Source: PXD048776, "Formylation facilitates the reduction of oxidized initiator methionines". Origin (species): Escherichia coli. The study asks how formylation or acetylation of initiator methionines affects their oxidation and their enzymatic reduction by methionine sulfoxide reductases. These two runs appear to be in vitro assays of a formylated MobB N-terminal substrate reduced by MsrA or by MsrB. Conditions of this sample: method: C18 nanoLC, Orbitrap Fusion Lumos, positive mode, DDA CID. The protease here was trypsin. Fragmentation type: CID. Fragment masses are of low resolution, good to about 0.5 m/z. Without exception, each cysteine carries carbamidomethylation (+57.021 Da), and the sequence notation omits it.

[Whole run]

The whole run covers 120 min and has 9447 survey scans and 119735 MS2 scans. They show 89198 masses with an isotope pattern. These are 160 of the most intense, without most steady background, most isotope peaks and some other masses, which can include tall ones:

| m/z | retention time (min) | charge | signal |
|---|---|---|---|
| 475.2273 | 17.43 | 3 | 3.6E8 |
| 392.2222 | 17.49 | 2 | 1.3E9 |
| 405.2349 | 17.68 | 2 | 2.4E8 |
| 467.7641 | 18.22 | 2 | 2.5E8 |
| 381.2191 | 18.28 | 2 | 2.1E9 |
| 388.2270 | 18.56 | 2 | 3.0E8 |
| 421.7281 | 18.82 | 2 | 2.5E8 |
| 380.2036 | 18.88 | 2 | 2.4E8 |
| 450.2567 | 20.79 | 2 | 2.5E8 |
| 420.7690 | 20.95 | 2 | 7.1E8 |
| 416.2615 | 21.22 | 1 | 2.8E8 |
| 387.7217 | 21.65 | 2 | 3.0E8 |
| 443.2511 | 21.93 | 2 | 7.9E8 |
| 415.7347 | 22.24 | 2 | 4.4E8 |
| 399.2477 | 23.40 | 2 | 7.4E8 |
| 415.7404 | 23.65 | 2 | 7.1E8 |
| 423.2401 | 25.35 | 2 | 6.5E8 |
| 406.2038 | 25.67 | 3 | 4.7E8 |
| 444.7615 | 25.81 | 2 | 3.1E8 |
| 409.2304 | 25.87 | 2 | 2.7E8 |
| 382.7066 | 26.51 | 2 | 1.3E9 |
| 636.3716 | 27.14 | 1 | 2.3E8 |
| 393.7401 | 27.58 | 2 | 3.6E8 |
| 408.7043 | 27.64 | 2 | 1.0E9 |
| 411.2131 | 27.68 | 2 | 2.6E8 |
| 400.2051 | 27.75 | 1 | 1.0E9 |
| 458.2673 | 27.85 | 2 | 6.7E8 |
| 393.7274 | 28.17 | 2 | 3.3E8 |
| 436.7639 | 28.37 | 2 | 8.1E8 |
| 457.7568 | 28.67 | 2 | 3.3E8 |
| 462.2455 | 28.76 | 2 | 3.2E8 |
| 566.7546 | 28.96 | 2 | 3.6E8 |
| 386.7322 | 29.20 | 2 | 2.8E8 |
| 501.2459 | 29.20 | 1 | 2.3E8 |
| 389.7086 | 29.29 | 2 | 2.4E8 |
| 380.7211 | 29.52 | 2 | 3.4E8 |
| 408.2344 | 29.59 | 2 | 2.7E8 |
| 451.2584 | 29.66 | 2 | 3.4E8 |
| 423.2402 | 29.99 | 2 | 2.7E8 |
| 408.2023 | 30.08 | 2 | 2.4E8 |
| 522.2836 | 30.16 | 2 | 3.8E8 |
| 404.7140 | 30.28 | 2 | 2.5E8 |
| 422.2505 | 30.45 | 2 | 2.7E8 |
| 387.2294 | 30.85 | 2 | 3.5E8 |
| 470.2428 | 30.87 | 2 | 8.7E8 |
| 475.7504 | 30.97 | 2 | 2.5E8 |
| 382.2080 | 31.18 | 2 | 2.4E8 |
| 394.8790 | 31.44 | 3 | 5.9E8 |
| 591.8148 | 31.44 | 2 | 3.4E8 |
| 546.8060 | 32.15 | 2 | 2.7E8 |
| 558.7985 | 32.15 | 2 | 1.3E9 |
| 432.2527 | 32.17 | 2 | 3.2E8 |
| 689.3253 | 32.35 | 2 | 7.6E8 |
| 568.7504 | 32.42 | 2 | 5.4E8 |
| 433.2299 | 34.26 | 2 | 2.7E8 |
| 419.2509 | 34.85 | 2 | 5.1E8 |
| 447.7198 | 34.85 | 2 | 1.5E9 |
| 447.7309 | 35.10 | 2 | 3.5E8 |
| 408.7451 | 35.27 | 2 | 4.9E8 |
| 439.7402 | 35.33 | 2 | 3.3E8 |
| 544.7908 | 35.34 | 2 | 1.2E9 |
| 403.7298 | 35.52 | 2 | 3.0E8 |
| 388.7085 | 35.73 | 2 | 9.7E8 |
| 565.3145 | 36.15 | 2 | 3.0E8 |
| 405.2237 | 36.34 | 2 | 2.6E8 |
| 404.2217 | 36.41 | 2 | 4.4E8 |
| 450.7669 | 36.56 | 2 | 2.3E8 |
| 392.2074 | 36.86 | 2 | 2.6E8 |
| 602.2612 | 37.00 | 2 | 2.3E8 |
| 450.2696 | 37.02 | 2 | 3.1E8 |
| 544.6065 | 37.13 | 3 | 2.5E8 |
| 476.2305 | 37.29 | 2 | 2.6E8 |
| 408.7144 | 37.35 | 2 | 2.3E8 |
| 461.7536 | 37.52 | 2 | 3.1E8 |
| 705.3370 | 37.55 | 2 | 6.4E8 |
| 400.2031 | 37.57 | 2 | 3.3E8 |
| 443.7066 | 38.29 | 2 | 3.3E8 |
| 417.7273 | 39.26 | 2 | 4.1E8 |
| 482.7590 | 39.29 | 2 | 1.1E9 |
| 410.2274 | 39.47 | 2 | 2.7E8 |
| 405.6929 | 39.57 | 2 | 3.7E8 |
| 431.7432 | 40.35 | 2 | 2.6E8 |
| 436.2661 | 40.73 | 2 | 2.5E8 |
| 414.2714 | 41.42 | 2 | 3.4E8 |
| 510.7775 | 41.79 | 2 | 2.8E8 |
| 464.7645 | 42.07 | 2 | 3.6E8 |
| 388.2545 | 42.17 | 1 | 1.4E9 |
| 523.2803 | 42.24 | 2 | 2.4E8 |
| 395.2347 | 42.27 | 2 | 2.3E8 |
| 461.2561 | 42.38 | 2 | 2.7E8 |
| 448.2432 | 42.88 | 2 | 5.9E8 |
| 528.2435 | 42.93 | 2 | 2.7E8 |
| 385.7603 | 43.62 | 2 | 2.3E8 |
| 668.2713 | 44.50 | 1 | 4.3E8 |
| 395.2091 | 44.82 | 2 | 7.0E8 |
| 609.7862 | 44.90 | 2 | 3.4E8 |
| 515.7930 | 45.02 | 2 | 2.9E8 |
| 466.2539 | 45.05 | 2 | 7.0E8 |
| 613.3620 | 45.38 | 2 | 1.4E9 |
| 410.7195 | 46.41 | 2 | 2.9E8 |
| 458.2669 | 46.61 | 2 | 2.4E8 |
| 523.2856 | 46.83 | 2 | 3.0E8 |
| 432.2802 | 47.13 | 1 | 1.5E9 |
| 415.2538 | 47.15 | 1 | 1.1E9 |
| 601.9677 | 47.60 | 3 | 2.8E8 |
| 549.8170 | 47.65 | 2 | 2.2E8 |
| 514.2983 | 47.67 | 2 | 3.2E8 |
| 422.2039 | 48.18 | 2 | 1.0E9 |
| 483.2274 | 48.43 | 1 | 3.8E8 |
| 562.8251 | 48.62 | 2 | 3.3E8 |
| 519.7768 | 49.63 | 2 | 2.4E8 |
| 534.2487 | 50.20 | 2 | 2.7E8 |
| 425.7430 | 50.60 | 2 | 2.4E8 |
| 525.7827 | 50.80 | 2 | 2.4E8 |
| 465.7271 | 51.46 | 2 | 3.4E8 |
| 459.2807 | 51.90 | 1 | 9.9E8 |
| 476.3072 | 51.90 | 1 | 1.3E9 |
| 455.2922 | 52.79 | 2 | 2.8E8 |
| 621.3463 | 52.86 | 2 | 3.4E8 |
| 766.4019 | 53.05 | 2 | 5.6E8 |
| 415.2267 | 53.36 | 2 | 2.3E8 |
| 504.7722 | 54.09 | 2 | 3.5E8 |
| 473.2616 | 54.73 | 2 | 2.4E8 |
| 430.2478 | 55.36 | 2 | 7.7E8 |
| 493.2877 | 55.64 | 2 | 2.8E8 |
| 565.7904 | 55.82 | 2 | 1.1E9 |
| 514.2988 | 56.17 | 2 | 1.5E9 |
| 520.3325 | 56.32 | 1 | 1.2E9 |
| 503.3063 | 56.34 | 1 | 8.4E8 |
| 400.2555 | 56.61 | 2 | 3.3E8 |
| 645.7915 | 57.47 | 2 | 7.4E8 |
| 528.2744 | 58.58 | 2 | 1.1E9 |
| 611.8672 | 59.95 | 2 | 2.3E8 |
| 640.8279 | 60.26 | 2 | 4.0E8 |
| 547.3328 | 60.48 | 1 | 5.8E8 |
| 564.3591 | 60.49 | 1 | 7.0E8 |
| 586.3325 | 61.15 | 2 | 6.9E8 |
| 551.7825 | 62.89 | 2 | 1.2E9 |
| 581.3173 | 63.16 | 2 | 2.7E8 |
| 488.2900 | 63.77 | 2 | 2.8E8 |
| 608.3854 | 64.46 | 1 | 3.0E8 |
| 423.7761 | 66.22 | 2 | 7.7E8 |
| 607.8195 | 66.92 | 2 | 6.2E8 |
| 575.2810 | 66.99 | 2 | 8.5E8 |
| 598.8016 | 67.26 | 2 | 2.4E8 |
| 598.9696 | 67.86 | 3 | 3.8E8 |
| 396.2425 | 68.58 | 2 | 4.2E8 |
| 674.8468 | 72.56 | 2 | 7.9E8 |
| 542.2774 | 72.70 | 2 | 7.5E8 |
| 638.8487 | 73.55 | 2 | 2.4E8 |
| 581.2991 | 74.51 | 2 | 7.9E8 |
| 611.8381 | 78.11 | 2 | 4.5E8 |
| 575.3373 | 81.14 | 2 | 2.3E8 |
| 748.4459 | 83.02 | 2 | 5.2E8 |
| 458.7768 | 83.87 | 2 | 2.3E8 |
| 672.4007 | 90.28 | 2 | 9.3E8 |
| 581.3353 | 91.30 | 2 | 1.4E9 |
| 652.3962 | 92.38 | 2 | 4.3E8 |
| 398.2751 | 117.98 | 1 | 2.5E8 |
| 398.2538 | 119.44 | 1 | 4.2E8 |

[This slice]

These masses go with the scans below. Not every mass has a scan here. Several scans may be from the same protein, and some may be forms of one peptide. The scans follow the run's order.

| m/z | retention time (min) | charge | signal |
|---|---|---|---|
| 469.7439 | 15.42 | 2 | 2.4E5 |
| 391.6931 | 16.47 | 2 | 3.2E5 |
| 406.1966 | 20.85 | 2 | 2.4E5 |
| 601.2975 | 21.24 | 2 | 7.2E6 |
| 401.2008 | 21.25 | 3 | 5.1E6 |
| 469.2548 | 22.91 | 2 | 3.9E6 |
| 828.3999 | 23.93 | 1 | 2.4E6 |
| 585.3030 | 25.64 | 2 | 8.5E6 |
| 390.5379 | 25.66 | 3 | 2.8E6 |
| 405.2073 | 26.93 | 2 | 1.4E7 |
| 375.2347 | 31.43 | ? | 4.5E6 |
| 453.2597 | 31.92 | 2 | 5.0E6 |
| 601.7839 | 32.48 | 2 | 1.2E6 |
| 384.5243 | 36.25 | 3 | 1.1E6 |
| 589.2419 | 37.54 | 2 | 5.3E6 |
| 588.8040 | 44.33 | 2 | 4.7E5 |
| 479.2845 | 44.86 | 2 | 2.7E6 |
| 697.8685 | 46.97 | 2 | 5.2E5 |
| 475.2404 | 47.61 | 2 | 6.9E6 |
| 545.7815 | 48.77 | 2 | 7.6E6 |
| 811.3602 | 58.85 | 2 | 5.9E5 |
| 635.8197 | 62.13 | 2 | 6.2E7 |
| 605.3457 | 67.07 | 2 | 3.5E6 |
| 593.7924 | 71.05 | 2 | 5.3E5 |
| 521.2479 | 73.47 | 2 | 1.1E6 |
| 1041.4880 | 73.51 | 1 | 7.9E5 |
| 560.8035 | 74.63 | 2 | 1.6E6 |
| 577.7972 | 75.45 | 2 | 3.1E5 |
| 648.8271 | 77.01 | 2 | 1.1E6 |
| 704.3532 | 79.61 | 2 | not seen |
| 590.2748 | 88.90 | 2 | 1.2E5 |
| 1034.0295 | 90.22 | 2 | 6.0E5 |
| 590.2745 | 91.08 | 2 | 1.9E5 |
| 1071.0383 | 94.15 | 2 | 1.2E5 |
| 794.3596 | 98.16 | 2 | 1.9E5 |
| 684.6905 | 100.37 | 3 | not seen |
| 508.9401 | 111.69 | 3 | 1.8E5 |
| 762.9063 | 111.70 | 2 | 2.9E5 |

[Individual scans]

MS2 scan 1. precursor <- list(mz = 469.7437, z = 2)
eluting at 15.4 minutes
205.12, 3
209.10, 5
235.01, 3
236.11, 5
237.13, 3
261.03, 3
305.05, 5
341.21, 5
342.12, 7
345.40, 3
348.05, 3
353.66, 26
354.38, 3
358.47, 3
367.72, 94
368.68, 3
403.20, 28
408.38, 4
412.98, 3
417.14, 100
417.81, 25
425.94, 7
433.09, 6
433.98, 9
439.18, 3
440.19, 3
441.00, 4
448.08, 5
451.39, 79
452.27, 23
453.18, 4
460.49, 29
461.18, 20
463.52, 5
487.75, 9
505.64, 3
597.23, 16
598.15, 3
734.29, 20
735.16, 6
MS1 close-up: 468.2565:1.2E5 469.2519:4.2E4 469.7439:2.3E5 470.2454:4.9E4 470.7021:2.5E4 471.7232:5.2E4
Annotated peaks: {"417.14": "b7++", "367.72": "b6++", "460.49": "prec-H2O++", "734.29": "b6", "597.23": "b5", "342.12": "y3", "735.16": "b6 13C", "341.21": "b3", "205.12": "y2"}
Putative peptide: RSPQQHVS [99%]
From: Phosphatidylglycerol--prolipoprotein diacylglyceryl transferase (lgt, P60956)

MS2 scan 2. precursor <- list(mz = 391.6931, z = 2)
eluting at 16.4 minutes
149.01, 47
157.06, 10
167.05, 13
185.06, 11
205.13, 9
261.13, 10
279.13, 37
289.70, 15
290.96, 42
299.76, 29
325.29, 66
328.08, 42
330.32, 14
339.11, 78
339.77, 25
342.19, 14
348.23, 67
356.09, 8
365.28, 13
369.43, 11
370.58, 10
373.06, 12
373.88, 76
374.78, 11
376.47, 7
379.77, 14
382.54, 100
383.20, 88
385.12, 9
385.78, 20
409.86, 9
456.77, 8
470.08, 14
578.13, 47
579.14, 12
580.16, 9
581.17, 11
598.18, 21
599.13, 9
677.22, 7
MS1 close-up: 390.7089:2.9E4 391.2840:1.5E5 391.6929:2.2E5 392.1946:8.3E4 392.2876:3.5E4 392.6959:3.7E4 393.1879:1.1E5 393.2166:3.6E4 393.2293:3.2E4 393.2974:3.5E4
Compared with scan 1, this peptide measures about 156.10 Da lighter. Recurring here: that scan's y2 and y3. Moved by the same mass, divided by the ion's charge: scan 1's b3 to 185.06 (b2 here), b6 to 578.13 (b5 here), b6++ to 289.70 (b5++ here).
Annotated peaks: {"382.54": "prec-H2O++", "339.11": "b6++ or y6-H2O++", "348.23": "y6++", "578.13": "b5", "299.76": "y5++", "598.18": "y5", "289.70": "b5++", "342.19": "y3", "470.08": "y4", "167.05": "b2-H2O", "579.14": "b5 13C", "581.17": "y5-NH3", "185.06": "b2", "157.06": "a2", "205.13": "y2", "599.13": "y5 13C"}
Putative peptide: SPQQHVS [99%]
From: Phosphatidylglycerol--prolipoprotein diacylglyceryl transferase (lgt, P60956)

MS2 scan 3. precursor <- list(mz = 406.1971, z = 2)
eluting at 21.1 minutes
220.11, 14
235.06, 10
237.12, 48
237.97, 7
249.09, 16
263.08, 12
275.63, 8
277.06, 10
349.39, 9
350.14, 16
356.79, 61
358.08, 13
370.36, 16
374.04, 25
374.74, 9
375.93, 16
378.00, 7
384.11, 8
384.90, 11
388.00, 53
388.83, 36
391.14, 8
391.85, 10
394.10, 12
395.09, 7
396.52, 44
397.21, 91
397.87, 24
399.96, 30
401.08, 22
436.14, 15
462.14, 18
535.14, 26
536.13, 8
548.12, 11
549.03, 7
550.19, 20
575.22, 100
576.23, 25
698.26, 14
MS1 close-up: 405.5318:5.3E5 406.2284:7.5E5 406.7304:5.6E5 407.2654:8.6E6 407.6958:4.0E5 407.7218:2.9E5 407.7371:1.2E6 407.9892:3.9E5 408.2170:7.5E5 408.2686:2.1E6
Annotated peaks: {"397.21": "prec-H2O++", "535.14": "y5", "550.19": "b5", "249.09": "a2", "375.93": "b3", "436.14": "y4", "358.08": "b3-H2O", "277.06": "b2", "536.13": "y5 13C"}
Putative peptide: M[Dioxidation]LVSSDK [90%]
From: L-serine dehydratase 1 (sdaA, P16095)

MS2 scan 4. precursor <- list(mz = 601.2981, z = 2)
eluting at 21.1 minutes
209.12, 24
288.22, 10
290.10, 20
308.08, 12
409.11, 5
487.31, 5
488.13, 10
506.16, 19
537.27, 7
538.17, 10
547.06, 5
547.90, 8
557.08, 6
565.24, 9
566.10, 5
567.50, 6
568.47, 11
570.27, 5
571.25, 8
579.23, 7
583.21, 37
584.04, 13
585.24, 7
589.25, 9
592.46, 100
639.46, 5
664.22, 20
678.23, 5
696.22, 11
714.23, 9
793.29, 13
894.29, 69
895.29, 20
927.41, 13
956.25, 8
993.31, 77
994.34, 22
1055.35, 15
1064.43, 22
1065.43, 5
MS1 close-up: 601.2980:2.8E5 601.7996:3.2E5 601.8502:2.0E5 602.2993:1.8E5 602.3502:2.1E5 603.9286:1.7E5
Annotated peaks: {"592.46": "prec-H2O++", "993.31": "y9", "894.29": "y8", "209.12": "b2", "1064.43": "y10", "994.34": "y9 13C", "895.29": "y8 13C", "664.22": "y6", "290.10": "b3-H2O", "506.16": "y4", "1055.35": "b10", "793.29": "y7 or b8", "308.08": "b3", "696.22": "b7", "538.17": "b5", "288.22": "y5-H2O++", "488.13": "y4-H2O", "956.25": "b9", "678.23": "b7-H2O", "1065.43": "y10 13C"}
Putative peptide: HAVTEASPM[Dioxidation]VK [85%]; or none of these [15%]
From: Small ribosomal subunit protein bS6 (rpsF, P0A4D1)

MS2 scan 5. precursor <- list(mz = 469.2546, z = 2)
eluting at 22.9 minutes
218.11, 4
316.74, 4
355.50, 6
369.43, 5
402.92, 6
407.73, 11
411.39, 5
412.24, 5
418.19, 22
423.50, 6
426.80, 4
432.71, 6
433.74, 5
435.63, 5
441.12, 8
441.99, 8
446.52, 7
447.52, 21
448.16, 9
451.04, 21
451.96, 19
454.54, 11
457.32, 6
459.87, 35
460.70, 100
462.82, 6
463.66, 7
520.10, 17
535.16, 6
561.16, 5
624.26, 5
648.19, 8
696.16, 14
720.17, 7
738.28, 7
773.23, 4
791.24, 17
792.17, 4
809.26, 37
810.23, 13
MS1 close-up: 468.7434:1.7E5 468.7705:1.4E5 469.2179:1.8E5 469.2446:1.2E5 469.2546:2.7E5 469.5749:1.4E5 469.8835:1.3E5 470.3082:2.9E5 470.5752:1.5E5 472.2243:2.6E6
Annotated peaks: {"809.26": "y7", "459.87": "prec-H2O++", "418.19": "y4", "520.10": "b4", "791.24": "b7", "696.16": "y6", "810.23": "y7 13C", "720.17": "b6", "773.23": "b7-H2O", "218.11": "y2"}
Putative peptide: KLM[Dioxidation]DSIAK [85%]; or none of these [15%]
From: Sec translocon accessory complex subunit YajC (yajC, P0ADZ9)

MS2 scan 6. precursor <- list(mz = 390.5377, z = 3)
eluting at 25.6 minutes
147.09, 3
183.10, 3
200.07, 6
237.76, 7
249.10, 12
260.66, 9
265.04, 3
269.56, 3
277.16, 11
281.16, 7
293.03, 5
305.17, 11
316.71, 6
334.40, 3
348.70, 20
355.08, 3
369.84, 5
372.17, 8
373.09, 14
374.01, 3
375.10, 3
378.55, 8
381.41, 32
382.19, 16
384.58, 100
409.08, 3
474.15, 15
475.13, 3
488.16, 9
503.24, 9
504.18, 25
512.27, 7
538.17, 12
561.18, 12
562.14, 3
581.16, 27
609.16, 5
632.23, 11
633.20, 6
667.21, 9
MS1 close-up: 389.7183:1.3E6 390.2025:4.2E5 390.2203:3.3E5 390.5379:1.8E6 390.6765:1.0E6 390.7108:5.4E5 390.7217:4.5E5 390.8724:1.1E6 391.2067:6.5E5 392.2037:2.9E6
Compared with scan 4, this peptide measures about 31.99 Da lighter. The peaks in common include scan 4's b5. Shifted by that mass: that scan's y4 to 474.15, y6 to 632.23.
Annotated peaks: {"384.58": "prec-H2O+++", "381.41": "y7++", "348.70": "b7++", "474.15": "y4", "538.17": "b5", "561.18": "y5", "305.17": "b6++", "632.23": "y6", "260.66": "b5-H2O++", "503.24": "b10-H2O++", "372.17": "y7-H2O++", "512.27": "b10++", "281.16": "y5++", "316.71": "y6++", "633.20": "y6 13C", "609.16": "b6", "147.09": "y1", "269.56": "b5++", "409.08": "b4", "475.13": "y4 13C", "562.14": "y5 13C"}
Putative peptide: HAVTEASPMVK [99%]
From: Small ribosomal subunit protein bS6 (rpsF, P0A4D1)

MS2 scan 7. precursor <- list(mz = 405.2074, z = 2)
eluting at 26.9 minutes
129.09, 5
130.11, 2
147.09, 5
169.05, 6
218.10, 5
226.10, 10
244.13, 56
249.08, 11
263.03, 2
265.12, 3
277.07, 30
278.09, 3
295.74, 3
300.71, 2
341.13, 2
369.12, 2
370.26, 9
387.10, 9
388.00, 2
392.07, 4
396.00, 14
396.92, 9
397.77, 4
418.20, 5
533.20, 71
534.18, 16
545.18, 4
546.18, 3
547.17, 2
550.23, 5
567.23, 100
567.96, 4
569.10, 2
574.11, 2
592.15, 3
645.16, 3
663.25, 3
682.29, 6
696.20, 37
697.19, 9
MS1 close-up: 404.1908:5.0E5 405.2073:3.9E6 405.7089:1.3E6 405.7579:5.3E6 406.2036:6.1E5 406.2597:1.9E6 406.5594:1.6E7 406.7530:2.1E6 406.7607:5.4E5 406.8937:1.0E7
Compared with scan 5, this peptide measures about 128.09 Da lighter. The peaks in common include scan 5's y2, y4 and y6. Moved by the same mass: that scan's b4 to 392.07 (b3 here), b6 to 592.15 (b5 here), b7 to 663.25 (b6 here).
Annotated peaks: {"533.20": "y5", "696.20": "y6", "277.07": "b2", "534.18": "y5 13C", "396.00": "prec-H2O++", "249.08": "a2", "697.19": "y6 13C", "418.20": "y4", "129.09": "y1-H2O", "218.10": "y2", "147.09": "y1", "392.07": "b3", "663.25": "b6", "645.16": "b6-H2O", "592.15": "b5", "574.11": "b5-H2O"}
Putative peptide: LM[Dioxidation]DSIAK [90%]
From: Sec translocon accessory complex subunit YajC (yajC, P0ADZ9)

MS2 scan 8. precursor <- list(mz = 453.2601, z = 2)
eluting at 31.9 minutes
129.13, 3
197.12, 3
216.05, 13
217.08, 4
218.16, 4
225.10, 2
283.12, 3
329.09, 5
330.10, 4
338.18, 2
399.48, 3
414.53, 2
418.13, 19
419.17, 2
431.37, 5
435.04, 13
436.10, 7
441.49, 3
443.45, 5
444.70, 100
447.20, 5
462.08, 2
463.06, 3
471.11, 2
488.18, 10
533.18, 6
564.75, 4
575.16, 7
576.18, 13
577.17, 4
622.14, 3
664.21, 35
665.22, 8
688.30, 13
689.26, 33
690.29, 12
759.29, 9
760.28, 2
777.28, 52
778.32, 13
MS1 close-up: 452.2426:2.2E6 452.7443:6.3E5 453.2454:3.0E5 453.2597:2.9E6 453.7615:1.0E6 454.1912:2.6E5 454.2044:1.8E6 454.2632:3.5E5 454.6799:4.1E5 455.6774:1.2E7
Against scan 5, the neutral mass is about 31.99 Da lighter. Recurring here: that scan's y4. Moved by the same mass: scan 5's b4 to 488.18, b6 to 688.30, b7 to 759.29, y6 to 664.21, y7 to 777.28.
Annotated peaks: {"777.28": "y7", "664.21": "y6", "418.13": "y4", "778.32": "y7 13C", "688.30": "b6", "488.18": "b4", "759.29": "b7", "665.22": "y6 13C", "575.16": "b5", "533.18": "y5", "471.11": "b4-NH3", "419.17": "y4 13C", "225.10": "b2-NH3"}
Putative peptide: KLMDSIAK [99%]
From: Sec translocon accessory complex subunit YajC (yajC, P0ADZ9)

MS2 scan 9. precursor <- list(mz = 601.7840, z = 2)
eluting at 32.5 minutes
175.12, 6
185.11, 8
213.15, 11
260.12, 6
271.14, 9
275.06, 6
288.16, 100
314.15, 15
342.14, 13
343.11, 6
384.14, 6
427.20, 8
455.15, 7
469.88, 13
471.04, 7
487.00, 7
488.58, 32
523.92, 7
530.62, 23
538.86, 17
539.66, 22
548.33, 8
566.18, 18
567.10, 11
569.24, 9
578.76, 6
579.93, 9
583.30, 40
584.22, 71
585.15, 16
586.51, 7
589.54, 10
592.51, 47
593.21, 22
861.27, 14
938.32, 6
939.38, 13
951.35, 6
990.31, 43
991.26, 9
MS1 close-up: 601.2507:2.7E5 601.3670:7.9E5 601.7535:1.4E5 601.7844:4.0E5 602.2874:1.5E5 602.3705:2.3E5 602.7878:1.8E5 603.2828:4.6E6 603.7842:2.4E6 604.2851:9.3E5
Annotated peaks: no ion series assigned
Putative peptide: none found

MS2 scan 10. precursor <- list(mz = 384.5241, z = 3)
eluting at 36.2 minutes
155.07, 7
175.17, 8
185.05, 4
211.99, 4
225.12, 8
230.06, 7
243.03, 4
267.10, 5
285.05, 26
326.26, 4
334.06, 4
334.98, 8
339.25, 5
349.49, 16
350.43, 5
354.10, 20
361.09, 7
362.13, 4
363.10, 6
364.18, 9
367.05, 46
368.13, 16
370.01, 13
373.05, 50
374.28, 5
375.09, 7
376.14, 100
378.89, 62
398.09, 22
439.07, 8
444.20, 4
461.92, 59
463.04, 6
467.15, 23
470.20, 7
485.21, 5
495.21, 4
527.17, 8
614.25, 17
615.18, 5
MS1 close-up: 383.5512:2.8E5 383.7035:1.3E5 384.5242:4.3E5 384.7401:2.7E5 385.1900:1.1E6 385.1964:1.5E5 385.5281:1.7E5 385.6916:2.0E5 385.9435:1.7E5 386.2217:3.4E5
Annotated peaks: {"378.89": "prec-H2O+++", "461.92": "y7++", "230.06": "b2"}
Putative peptide: DNFKEELEK [65%]; or none of these [35%]
From: L-arabinose-binding periplasmic protein (araF, P02924), if the peptide is right

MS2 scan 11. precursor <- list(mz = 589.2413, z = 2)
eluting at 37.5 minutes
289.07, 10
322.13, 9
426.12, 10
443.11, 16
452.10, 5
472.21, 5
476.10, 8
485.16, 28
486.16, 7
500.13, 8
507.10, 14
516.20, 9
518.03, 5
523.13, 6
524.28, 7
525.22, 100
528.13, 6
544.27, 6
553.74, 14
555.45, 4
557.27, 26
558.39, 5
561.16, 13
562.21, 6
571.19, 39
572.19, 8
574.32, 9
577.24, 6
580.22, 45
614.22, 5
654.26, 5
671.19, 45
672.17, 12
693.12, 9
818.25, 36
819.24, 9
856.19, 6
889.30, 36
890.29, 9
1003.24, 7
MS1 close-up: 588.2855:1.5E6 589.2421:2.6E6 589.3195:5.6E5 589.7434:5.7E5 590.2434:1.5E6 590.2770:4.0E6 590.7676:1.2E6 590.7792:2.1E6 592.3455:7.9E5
Annotated peaks: {"525.22": "y8++", "671.19": "y5", "580.22": "prec-H2O++", "889.30": "y7", "818.25": "y6", "485.16": "y3", "507.10": "b5", "553.74": "y9++", "672.17": "y5 13C", "289.07": "b3", "890.29": "y7 13C", "322.13": "y2", "693.12": "b7", "819.24": "y6 13C", "516.20": "y8-H2O++", "486.16": "y3 13C", "1003.24": "b9", "856.19": "b8", "614.22": "y4", "654.26": "y5-NH3"}
Putative peptide: AGCAM[Oxidation]GEYFR [99%]
From: ATP synthase subunit alpha (atpA, P0ABB2)

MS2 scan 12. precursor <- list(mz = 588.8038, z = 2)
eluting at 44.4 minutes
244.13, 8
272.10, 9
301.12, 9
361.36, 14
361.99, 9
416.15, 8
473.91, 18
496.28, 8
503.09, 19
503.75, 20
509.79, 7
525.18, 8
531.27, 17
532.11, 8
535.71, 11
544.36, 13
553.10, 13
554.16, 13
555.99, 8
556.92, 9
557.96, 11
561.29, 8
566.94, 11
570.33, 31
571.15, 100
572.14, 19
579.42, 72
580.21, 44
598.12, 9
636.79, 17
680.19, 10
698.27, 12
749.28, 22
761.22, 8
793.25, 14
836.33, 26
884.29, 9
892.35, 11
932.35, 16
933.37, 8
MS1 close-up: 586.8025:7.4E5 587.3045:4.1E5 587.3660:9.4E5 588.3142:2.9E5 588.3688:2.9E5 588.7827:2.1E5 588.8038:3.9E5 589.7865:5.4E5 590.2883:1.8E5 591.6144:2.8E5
Annotated peaks: {"836.33": "y7", "749.28": "y6", "531.27": "y9++", "598.12": "b6", "761.22": "b7", "561.29": "y4-H2O", "416.15": "y3"}
Putative peptide: DPQSGIYLQR [99%]
From: Rhomboid protease GlpG (glpG, Q8X6Z6)

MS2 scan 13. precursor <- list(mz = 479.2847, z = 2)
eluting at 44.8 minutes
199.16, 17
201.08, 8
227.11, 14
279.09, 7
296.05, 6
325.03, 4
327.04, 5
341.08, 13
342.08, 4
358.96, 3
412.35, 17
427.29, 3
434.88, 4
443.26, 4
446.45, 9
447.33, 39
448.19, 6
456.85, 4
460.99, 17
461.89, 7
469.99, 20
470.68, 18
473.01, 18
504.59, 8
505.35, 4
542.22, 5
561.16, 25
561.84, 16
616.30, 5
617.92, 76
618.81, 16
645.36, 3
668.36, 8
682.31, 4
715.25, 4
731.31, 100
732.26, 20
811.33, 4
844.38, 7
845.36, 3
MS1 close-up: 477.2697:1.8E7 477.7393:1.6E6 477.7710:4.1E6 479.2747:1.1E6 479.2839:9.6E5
Annotated peaks: {"731.31": "y6", "732.26": "y6 13C", "199.16": "a2", "227.11": "b2", "844.38": "y7", "616.30": "y5", "682.31": "b6", "811.33": "b7", "845.36": "y7 13C"}
Putative peptide: IIDQLVEK [99%]
From: DNA ligase (ligA, Q8XBL5)

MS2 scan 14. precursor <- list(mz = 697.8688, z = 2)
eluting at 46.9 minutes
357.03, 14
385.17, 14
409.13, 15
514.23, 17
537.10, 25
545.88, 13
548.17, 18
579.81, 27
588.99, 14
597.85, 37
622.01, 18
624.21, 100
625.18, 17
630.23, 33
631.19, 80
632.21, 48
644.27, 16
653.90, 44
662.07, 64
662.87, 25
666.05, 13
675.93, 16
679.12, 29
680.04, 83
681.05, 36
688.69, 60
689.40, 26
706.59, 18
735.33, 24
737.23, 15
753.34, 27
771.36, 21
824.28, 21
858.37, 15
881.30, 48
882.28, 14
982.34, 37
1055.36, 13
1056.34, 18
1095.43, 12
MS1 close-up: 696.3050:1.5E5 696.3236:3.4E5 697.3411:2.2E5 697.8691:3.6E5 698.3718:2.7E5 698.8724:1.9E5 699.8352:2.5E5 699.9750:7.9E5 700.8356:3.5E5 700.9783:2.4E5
Annotated peaks: {"624.21": "y5", "688.69": "prec-H2O++", "881.30": "y8", "597.85": "y11++", "982.34": "y9", "753.34": "b8-H2O", "537.10": "y4", "771.36": "b8", "824.28": "y7", "548.17": "y10++", "625.18": "y5 13C", "514.23": "b5", "737.23": "y6", "409.13": "y3", "858.37": "b9", "385.17": "a4", "882.28": "y8 13C", "1095.43": "y10"}
Putative peptide: TVVLTGSLSQM[Oxidation]SR [99%]
From: DNA ligase (ligA, Q8XBL5)

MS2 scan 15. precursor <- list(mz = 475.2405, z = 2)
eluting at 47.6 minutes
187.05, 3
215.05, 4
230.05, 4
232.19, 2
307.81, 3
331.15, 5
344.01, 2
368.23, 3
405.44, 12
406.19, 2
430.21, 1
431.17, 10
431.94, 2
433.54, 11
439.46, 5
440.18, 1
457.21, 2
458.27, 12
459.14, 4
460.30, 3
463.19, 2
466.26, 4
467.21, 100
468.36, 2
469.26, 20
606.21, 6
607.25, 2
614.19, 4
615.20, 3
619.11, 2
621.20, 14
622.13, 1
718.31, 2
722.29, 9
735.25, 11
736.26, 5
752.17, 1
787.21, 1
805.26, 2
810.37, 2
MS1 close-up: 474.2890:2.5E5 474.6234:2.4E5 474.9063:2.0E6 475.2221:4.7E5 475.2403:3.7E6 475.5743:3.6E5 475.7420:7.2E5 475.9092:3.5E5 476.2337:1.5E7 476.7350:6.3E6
Annotated peaks: {"467.21": "prec-NH3++", "735.25": "y6", "606.21": "y5", "331.15": "y3", "736.26": "y6 13C", "230.05": "y4++", "466.26": "prec-H2O++", "187.05": "a2", "368.23": "y6++", "344.01": "b3", "607.25": "y5 13C"}
Putative peptide: DVEFQVGR [90%]
From: DNA ligase (ligA, Q8XBL5)

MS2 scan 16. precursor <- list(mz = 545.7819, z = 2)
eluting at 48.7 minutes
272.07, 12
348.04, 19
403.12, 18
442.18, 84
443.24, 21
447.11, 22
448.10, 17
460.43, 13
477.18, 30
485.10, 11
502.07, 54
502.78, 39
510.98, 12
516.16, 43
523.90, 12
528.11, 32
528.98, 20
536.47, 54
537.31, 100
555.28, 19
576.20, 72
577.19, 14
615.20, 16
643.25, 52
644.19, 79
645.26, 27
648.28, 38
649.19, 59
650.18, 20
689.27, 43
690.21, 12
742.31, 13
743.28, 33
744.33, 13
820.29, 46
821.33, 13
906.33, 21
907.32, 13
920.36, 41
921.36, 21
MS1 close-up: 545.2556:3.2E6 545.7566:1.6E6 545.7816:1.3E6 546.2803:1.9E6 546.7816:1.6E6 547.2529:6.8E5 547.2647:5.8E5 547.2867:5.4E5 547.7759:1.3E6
Annotated peaks: {"442.18": "y4", "649.19": "b6", "536.47": "prec-H2O++", "920.36": "y8", "921.36": "y8 13C", "443.24": "y4 13C", "650.18": "b6 13C", "555.28": "y5", "403.12": "y7++"}
Putative peptide: AVDSM[Dioxidation]IPIGR [40%]; or none of these [60%]
From: ATP synthase subunit alpha (atpA, P0ABB2), if the peptide is right

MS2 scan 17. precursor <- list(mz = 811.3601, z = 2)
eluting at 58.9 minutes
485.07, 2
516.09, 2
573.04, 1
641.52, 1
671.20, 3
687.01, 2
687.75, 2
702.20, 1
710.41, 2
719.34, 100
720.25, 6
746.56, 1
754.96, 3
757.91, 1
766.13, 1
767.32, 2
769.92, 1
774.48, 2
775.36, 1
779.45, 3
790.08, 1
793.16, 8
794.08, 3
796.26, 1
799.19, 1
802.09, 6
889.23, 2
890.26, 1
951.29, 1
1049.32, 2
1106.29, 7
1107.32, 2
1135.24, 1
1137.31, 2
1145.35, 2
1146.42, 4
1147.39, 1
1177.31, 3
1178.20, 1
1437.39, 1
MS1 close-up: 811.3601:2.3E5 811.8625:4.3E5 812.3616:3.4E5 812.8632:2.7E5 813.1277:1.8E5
Against scan 11, this peptide measures about 444.24 Da heavier. Recurring here: scan 11's y3, y5 and y7. Shifted by that mass: scan 11's b5 to 951.29 (b9 here), b7 to 1137.31 (b11 here).
Annotated peaks: {"719.34": "y12++", "1106.29": "y9", "802.09": "prec-H2O++", "671.20": "y5", "1177.31": "y10", "754.96": "y13++", "1049.32": "y8", "1137.31": "b11", "889.23": "y7", "1107.32": "y9 13C", "485.07": "y3", "951.29": "b9", "1178.20": "y10 13C", "890.26": "y7 13C"}
Putative peptide: LAPYAGCAM[Oxidation]GEYFR [99%]
From: ATP synthase subunit alpha (atpA, P0ABB2)

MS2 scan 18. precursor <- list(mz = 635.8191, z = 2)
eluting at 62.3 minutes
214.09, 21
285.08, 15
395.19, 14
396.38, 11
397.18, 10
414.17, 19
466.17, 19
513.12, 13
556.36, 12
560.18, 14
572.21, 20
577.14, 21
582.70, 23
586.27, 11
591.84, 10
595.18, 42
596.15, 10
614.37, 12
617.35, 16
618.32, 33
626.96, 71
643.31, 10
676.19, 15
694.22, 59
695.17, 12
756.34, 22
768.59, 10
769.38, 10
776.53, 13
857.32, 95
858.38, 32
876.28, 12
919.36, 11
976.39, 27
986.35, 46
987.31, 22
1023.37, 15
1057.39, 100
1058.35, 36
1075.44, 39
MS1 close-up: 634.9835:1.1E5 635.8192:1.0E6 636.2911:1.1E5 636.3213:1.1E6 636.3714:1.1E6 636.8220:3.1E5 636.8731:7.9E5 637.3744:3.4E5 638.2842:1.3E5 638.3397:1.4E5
Annotated peaks: {"1057.39": "y9", "857.32": "y7", "626.96": "prec-H2O++", "694.22": "y6", "986.35": "y8", "595.18": "y5", "1058.35": "y9 13C", "858.38": "y7 13C", "987.31": "y8 13C", "577.14": "b5", "214.09": "b2", "414.17": "b4", "466.17": "y4", "1023.37": "b9", "285.08": "b3", "676.19": "b6", "560.18": "b5-NH3", "395.19": "y3", "876.28": "b8", "695.17": "y6 13C", "586.27": "y10++", "596.15": "y5 13C"}
Putative peptide: VNAEYVEAFTK [99%]
From: ATP synthase subunit alpha (atpA, P0ABB2)

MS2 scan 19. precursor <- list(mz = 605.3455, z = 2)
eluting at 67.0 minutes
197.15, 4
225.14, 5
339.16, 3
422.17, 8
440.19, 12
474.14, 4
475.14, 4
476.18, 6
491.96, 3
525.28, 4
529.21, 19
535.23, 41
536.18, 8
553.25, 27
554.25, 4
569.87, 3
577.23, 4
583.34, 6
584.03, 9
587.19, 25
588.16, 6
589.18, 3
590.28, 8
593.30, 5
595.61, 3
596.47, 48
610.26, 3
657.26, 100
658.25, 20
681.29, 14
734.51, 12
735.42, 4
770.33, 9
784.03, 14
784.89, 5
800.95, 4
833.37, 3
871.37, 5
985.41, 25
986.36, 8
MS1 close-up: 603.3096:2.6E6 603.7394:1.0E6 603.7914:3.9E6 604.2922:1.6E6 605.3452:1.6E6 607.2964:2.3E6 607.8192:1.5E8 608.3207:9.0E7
Annotated peaks: {"657.26": "y7", "596.47": "prec-H2O++", "535.23": "b5-H2O", "553.25": "b5", "985.41": "y10", "658.25": "y7 13C", "529.21": "y5", "681.29": "b7", "440.19": "b4", "770.33": "y8", "986.36": "y10 13C", "422.17": "b4-H2O", "871.37": "y9", "225.14": "b2", "593.30": "b6-NH3", "554.25": "b5 13C", "525.28": "a5", "197.15": "a2", "339.16": "b3", "610.26": "b6"}
Putative peptide: [Delta:H(2)C(2)]-VVNTLGAPIDGK [85%]; or none of these [15%]
From: ATP synthase subunit alpha (atpA, P0ABB2)

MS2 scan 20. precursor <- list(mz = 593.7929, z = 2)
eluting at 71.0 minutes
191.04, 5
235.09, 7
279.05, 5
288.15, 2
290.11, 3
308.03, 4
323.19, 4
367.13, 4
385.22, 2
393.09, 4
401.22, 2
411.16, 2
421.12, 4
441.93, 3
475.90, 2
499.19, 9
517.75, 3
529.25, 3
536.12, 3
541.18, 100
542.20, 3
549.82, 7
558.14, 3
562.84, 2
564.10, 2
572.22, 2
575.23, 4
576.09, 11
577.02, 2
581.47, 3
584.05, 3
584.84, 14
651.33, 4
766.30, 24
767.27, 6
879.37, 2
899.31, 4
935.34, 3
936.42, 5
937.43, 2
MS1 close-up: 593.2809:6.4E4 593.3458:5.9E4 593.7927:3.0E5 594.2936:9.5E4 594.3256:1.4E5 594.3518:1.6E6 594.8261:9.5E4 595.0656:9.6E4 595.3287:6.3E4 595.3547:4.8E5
Annotated peaks: {"766.30": "y6", "584.84": "prec-H2O++", "767.27": "y6 13C", "936.42": "y8", "421.12": "b4", "393.09": "a4", "651.33": "y5", "308.03": "b3", "899.31": "b8", "290.11": "b3-H2O", "536.12": "b5", "288.15": "y2", "879.37": "y7", "937.43": "y8 13C", "401.22": "y3"}
Putative peptide: M[Dioxidation]SGIDSYLLR [90%]
From: Protein YeeZ (yeeZ, P0AD13)

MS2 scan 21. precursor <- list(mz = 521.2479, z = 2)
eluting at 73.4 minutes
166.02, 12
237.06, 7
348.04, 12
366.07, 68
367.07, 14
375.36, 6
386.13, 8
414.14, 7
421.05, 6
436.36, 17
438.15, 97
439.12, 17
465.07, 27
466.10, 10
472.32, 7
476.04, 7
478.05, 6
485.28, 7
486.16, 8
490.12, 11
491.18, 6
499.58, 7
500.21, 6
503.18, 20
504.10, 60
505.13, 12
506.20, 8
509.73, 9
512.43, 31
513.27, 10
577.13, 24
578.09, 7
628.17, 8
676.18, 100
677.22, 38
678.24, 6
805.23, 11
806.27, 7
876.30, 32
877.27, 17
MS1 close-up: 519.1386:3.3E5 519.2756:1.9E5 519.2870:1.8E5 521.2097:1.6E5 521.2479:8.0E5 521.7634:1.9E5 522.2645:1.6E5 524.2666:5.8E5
Compared with scan 18, the neutral mass is about 229.14 Da lighter. Shared peaks include scan 18's b4, b5, b6 and b8. Shifted by that mass: that scan's y3 to 166.02 (y1 here), y4 to 237.06 (y2 here), y5 to 366.07 (y3 here), y6 to 465.07 (y4 here), y7 to 628.17 (y5 here).
Annotated peaks: {"676.18": "b6", "366.07": "y3", "677.22": "b6 13C", "876.30": "b8", "512.43": "prec-H2O++", "465.07": "y4", "577.13": "b5", "877.27": "b8 13C", "367.07": "y3 13C", "166.02": "y1", "348.04": "y3-H2O", "805.23": "b7", "466.10": "y4 13C", "628.17": "y5", "386.13": "a4", "414.14": "b4", "578.09": "b5 13C", "237.06": "y2", "806.27": "b7 13C"}
Putative peptide: VNAEYVEAF [99%]
From: ATP synthase subunit alpha (atpA, P0ABB2)

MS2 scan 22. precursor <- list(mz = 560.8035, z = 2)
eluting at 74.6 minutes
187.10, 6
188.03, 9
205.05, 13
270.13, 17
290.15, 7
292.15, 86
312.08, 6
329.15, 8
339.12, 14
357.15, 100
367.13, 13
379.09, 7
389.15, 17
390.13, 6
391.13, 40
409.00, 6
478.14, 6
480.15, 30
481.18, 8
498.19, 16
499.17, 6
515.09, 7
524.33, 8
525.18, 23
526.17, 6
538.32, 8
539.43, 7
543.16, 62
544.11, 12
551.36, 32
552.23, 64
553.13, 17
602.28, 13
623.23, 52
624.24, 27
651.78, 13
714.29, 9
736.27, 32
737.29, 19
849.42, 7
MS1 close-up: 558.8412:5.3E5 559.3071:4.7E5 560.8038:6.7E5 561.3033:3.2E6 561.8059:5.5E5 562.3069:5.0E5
Annotated peaks: {"357.15": "a4", "623.23": "y5", "736.27": "y6", "480.15": "b5-H2O", "624.24": "y5 13C", "737.29": "y6 13C", "389.15": "y3", "498.19": "b5", "367.13": "b4-H2O", "714.29": "b7-H2O", "481.18": "b5-H2O 13C", "849.42": "y7", "290.15": "y2", "499.17": "b5 13C", "390.13": "y3 13C", "312.08": "y5++"}
Putative peptide: EAALLAYVDR [99%]
From: ATP synthase subunit alpha (atpA, P0ABB2)

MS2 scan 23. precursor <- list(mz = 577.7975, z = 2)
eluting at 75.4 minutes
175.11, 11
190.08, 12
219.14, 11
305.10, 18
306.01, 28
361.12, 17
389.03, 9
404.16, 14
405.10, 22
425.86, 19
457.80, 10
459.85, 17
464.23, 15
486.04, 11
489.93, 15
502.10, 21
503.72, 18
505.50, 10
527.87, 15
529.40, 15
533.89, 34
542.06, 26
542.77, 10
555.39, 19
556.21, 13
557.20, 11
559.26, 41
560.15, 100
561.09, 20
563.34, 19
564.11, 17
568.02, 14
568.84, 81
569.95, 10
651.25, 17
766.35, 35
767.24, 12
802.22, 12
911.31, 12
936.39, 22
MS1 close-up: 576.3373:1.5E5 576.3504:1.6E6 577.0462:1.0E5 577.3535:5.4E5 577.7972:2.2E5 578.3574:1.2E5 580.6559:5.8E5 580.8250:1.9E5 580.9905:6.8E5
Against scan 20, this peptide measures about 31.99 Da lighter. The peaks in common include scan 20's y5, y6 and y8. Shifted by that mass: that scan's b4 to 389.03.
Annotated peaks: {"568.84": "prec-H2O++", "766.35": "y6", "936.39": "y8", "361.12": "a4", "651.25": "y5", "767.24": "y6 13C", "486.04": "b5-H2O", "175.11": "y1", "219.14": "b2", "389.03": "b4"}
Putative peptide: MSGIDSYLLR [99%]
From: Protein YeeZ (yeeZ, P0AD13)

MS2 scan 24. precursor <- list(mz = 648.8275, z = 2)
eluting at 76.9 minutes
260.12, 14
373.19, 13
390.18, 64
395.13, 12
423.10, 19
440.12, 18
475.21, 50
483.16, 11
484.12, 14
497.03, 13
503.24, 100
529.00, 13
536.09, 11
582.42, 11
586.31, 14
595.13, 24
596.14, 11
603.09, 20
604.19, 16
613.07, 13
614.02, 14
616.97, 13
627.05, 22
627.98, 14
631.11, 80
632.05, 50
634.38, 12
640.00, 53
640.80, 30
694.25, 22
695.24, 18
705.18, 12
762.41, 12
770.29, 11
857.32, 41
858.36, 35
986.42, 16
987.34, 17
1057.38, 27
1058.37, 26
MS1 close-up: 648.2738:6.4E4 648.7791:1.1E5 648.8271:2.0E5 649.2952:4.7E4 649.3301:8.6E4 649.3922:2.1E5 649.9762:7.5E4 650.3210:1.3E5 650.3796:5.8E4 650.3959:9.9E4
Against scan 18, this peptide measures about 26.02 Da heavier. Shared peaks include scan 18's y3, y5, y6, y7, y8, y9 and y10++. Moved by the same mass: that scan's b4 to 440.12, b5 to 603.09.
Annotated peaks: {"640.00": "prec-H2O++", "857.32": "y7", "1057.38": "y9", "595.13": "y5", "694.25": "y6", "603.09": "b5", "423.10": "b4-NH3", "440.12": "b4", "986.42": "y8", "586.31": "y10++", "395.13": "y3", "596.14": "y5 13C"}
Putative peptide: [Delta:H(2)C(2)]-VNAEYVEAFTK [70%]; or none of these [30%]
From: ATP synthase subunit alpha (atpA, P0ABB2), if the peptide is right

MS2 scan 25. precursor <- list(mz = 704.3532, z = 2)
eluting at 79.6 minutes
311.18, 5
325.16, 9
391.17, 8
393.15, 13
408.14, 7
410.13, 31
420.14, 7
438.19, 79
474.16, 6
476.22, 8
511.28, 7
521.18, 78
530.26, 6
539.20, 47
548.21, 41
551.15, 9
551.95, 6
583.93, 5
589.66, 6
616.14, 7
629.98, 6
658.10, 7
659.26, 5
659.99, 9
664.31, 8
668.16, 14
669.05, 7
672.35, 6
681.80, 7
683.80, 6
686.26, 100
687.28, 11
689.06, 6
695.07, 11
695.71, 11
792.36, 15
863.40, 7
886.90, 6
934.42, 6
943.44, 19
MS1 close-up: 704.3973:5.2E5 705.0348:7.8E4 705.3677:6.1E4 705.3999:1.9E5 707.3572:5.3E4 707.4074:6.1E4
Annotated peaks: {"792.36": "y8", "695.07": "prec-H2O++", "551.15": "y5", "476.22": "y4-H2O", "664.31": "y6", "863.40": "y9", "616.14": "b5", "934.42": "y10", "474.16": "b3", "311.18": "b2"}
Putative peptide: YFM[Dioxidation]AAGAIGALYK [40%]; or none of these [60%]
From: L-serine dehydratase 1 (sdaA, P16095), if the peptide is right

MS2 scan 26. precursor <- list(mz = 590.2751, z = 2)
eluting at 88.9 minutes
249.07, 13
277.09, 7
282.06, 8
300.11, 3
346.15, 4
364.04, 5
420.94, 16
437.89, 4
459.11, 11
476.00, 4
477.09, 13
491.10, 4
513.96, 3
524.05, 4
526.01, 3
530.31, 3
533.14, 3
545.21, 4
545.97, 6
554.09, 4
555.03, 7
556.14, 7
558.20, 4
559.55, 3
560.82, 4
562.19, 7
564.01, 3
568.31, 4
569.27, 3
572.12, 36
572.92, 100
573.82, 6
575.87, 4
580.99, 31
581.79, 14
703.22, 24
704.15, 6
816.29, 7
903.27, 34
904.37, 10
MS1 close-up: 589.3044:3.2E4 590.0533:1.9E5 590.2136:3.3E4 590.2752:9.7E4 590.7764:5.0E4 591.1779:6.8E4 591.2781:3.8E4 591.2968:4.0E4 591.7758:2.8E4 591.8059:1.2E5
Annotated peaks: {"903.27": "y7", "580.99": "prec-H2O++", "703.22": "y5", "477.09": "b4", "249.07": "a2", "459.11": "b4-H2O", "904.37": "y7 13C", "816.29": "y6", "704.15": "y5 13C", "364.04": "b3", "346.15": "b3-H2O"}
Putative peptide: M[Dioxidation]ISLFDM[Oxidation]FK [90%]
From: L-serine dehydratase 1 (sdaA, P16095)

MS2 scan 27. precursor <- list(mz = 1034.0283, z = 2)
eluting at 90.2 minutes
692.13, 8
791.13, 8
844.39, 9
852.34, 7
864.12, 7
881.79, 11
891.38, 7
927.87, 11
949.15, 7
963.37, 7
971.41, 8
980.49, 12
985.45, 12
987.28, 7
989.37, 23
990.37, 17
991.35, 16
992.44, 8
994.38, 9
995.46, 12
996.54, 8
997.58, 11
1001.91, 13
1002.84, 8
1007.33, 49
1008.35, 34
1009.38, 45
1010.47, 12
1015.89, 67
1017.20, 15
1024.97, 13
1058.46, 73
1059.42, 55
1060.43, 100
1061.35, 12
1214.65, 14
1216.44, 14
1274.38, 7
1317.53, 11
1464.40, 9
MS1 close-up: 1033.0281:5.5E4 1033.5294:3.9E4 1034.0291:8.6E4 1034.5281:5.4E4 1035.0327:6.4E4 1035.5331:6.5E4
Annotated peaks: no ion series assigned
Putative peptide: none found

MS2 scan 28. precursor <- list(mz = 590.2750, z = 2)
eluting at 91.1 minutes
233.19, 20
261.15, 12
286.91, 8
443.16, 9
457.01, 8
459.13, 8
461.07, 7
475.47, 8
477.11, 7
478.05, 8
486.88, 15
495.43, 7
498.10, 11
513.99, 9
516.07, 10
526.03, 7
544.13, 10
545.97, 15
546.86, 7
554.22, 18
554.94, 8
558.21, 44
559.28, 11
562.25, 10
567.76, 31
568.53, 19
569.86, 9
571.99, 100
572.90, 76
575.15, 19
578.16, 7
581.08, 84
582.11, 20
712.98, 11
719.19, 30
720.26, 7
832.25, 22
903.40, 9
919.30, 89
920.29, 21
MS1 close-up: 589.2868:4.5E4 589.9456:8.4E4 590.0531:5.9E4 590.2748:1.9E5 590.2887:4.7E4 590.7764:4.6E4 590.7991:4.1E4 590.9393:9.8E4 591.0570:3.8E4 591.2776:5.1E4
Annotated peaks: {"571.99": "y4", "919.30": "y7", "581.08": "prec-H2O++", "719.19": "y5", "832.25": "y6", "920.29": "y7 13C", "554.22": "y4-H2O", "261.15": "b2", "443.16": "b4-H2O", "457.01": "y3", "461.07": "b4", "720.26": "y5 13C"}
Putative peptide: M[Oxidation]ISLFDM[Dioxidation]FK [90%]
From: L-serine dehydratase 1 (sdaA, P16095)

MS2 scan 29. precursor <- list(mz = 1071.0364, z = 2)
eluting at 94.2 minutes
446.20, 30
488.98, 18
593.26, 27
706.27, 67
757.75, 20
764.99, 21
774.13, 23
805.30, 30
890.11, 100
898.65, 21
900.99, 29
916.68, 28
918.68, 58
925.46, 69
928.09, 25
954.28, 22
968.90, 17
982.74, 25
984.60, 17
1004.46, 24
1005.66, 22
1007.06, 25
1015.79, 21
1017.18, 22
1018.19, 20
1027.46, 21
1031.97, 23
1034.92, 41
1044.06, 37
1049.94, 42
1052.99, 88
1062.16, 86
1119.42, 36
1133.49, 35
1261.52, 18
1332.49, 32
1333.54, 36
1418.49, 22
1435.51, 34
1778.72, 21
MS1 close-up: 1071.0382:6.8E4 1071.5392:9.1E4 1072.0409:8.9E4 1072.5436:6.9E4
Annotated peaks: {"890.11": "y16++", "1062.16": "prec-H2O++", "925.46": "y17++", "706.27": "y6", "918.68": "y8", "1133.49": "y10", "1435.51": "b13", "1332.49": "y12", "446.20": "y4", "805.30": "y7", "593.26": "y5", "1007.06": "y18++", "1418.49": "b13-NH3", "1778.72": "y16", "1261.52": "y11"}
Putative peptide: QYAPM[Dioxidation]SVAQQSLVLFAAER [85%]; or none of these [15%]
From: ATP synthase subunit alpha (atpA, P0ABB2)

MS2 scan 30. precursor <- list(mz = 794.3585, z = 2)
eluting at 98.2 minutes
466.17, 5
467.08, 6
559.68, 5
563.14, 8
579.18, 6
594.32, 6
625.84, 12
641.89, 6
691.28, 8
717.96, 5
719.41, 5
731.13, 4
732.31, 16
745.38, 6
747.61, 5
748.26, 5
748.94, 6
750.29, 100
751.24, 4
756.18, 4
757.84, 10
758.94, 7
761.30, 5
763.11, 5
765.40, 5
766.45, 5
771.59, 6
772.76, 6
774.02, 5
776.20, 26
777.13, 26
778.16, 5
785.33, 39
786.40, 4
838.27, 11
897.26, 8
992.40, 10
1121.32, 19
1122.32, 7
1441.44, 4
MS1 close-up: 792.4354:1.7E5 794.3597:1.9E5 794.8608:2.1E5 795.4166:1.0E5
Annotated peaks: {"750.29": "b6", "785.33": "prec-H2O++", "1121.32": "y8", "732.31": "b6-H2O", "625.84": "y9++", "838.27": "y6", "897.26": "b7", "563.14": "y4", "691.28": "y5", "1122.32": "y8 13C", "467.08": "b4", "751.24": "b6 13C", "1441.44": "b11"}
Putative peptide: [Gln->pyro-Glu]-QPEEPWFQTEWK [99%]
From: L-arabinose-binding periplasmic protein (araF, P02924)

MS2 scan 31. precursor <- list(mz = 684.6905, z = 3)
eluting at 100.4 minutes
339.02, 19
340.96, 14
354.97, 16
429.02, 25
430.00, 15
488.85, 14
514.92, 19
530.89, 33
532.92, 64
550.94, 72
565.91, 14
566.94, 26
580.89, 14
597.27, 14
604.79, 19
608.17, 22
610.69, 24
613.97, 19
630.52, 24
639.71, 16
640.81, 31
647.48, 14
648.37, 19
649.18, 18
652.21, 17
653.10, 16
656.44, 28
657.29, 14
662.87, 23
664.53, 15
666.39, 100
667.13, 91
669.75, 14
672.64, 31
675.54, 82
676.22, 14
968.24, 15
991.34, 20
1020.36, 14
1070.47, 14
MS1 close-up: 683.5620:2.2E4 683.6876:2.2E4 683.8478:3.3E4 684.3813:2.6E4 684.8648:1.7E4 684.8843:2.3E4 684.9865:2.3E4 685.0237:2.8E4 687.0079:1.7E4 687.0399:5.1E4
Annotated peaks: no ion series assigned
Putative peptide: no reliable match

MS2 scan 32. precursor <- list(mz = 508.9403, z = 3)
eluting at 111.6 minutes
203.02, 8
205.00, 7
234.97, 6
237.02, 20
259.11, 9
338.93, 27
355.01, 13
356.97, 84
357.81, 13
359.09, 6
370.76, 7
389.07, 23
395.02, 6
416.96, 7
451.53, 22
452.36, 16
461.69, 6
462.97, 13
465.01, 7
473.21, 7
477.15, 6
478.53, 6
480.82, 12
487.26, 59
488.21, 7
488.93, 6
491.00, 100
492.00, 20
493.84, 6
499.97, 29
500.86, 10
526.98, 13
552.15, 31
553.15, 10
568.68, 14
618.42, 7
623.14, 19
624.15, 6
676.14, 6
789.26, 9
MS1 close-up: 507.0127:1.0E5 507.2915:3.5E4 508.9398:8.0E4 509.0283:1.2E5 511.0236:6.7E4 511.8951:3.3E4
Annotated peaks: {"487.26": "b10++", "552.15": "y4", "338.93": "b7++", "389.07": "y3", "451.53": "b9++ or y8-H2O++", "623.14": "y5", "568.68": "b11++", "553.15": "y4 13C", "789.26": "b8", "618.42": "b12++", "676.14": "b7", "624.15": "y5 13C", "395.02": "b8++"}
Putative peptide: IGSFEAALLAYVDR [90%]
From: ATP synthase subunit alpha (atpA, P0ABB2)

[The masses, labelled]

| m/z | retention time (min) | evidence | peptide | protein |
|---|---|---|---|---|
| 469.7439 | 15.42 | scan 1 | RSPQQHVS | lgt |
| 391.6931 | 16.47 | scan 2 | SPQQHVS | lgt |
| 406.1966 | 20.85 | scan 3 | M[Dioxidation]LVSSDK | sdaA |
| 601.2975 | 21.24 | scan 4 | HAVTEASPM[Dioxidation]VK | rpsF |
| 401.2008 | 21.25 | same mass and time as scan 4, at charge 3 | HAVTEASPM[Dioxidation]VK | rpsF |
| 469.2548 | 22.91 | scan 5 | KLM[Dioxidation]DSIAK | yajC |
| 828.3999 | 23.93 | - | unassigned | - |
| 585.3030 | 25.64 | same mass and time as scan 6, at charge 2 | HAVTEASPMVK | rpsF |
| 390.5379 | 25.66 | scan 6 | HAVTEASPMVK | rpsF |
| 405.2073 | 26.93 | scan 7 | LM[Dioxidation]DSIAK | yajC |
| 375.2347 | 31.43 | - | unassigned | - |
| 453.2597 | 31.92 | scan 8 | KLMDSIAK | yajC |
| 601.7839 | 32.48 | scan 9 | unassigned | - |
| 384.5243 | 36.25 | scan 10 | DNFKEELEK (uncertain) | araF, if the peptide is right |
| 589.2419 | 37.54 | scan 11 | AGCAM[Oxidation]GEYFR | atpA |
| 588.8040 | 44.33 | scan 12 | DPQSGIYLQR | glpG |
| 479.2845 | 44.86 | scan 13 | IIDQLVEK | ligA |
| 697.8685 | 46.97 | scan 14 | TVVLTGSLSQM[Oxidation]SR | ligA |
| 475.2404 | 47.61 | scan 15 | DVEFQVGR | ligA |
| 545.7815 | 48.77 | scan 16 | AVDSM[Dioxidation]IPIGR (only a guess) | atpA, if the peptide is right |
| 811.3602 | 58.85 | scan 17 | LAPYAGCAM[Oxidation]GEYFR | atpA |
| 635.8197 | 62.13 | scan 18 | VNAEYVEAFTK | atpA |
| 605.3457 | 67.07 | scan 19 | [Delta:H(2)C(2)]-VVNTLGAPIDGK | atpA |
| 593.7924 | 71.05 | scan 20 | M[Dioxidation]SGIDSYLLR | yeeZ |
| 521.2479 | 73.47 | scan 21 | VNAEYVEAF | atpA |
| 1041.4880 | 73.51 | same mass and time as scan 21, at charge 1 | VNAEYVEAF | atpA |
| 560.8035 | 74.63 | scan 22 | EAALLAYVDR | atpA |
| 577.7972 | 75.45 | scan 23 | MSGIDSYLLR | yeeZ |
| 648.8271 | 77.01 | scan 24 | [Delta:H(2)C(2)]-VNAEYVEAFTK (uncertain) | atpA, if the peptide is right |
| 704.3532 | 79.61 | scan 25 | YFM[Dioxidation]AAGAIGALYK (only a guess) | sdaA, if the peptide is right |
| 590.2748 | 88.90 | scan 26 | M[Dioxidation]ISLFDM[Oxidation]FK | sdaA |
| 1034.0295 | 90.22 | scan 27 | unassigned | - |
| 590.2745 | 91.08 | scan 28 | M[Oxidation]ISLFDM[Dioxidation]FK | sdaA |
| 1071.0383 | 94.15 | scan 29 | QYAPM[Dioxidation]SVAQQSLVLFAAER | atpA |
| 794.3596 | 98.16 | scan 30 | [Gln->pyro-Glu]-QPEEPWFQTEWK | araF |
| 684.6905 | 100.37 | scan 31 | unassigned | - |
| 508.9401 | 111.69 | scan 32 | IGSFEAALLAYVDR | atpA |
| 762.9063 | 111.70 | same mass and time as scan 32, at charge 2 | IGSFEAALLAYVDR | atpA |

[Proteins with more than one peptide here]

- Scans 1 and 2: 2 peptides of Phosphatidylglycerol--prolipoprotein diacylglyceryl transferase (lgt, P60956). These scans cover residues 284-291 of its 291 residues.
- Scans 3, 26 and 28: 2 peptides of L-serine dehydratase 1 (sdaA, P16095). These scans cover residues 1-9 and 246-252 of its 454 residues. Scan 25 may belong here too.
- Scans 5, 7 and 8: 2 peptides of Sec translocon accessory complex subunit YajC (yajC, P0ADZ9). These scans cover residues 51-58 of its 110 residues.
- Scans 11, 17, 18, 19, 21, 22, 29 and 32: 8 peptides of ATP synthase subunit alpha (atpA, P0ABB2). These scans cover residues 107-118, 237-250, 304-314, 435-453 and 464-477 of its 513 residues. Scans 16 and 24 may belong here too.
- Scans 13, 14 and 15: 3 peptides of DNA ligase (ligA, Q8XBL5). These scans cover residues 326-333, 458-465 and 602-614 of its 671 residues.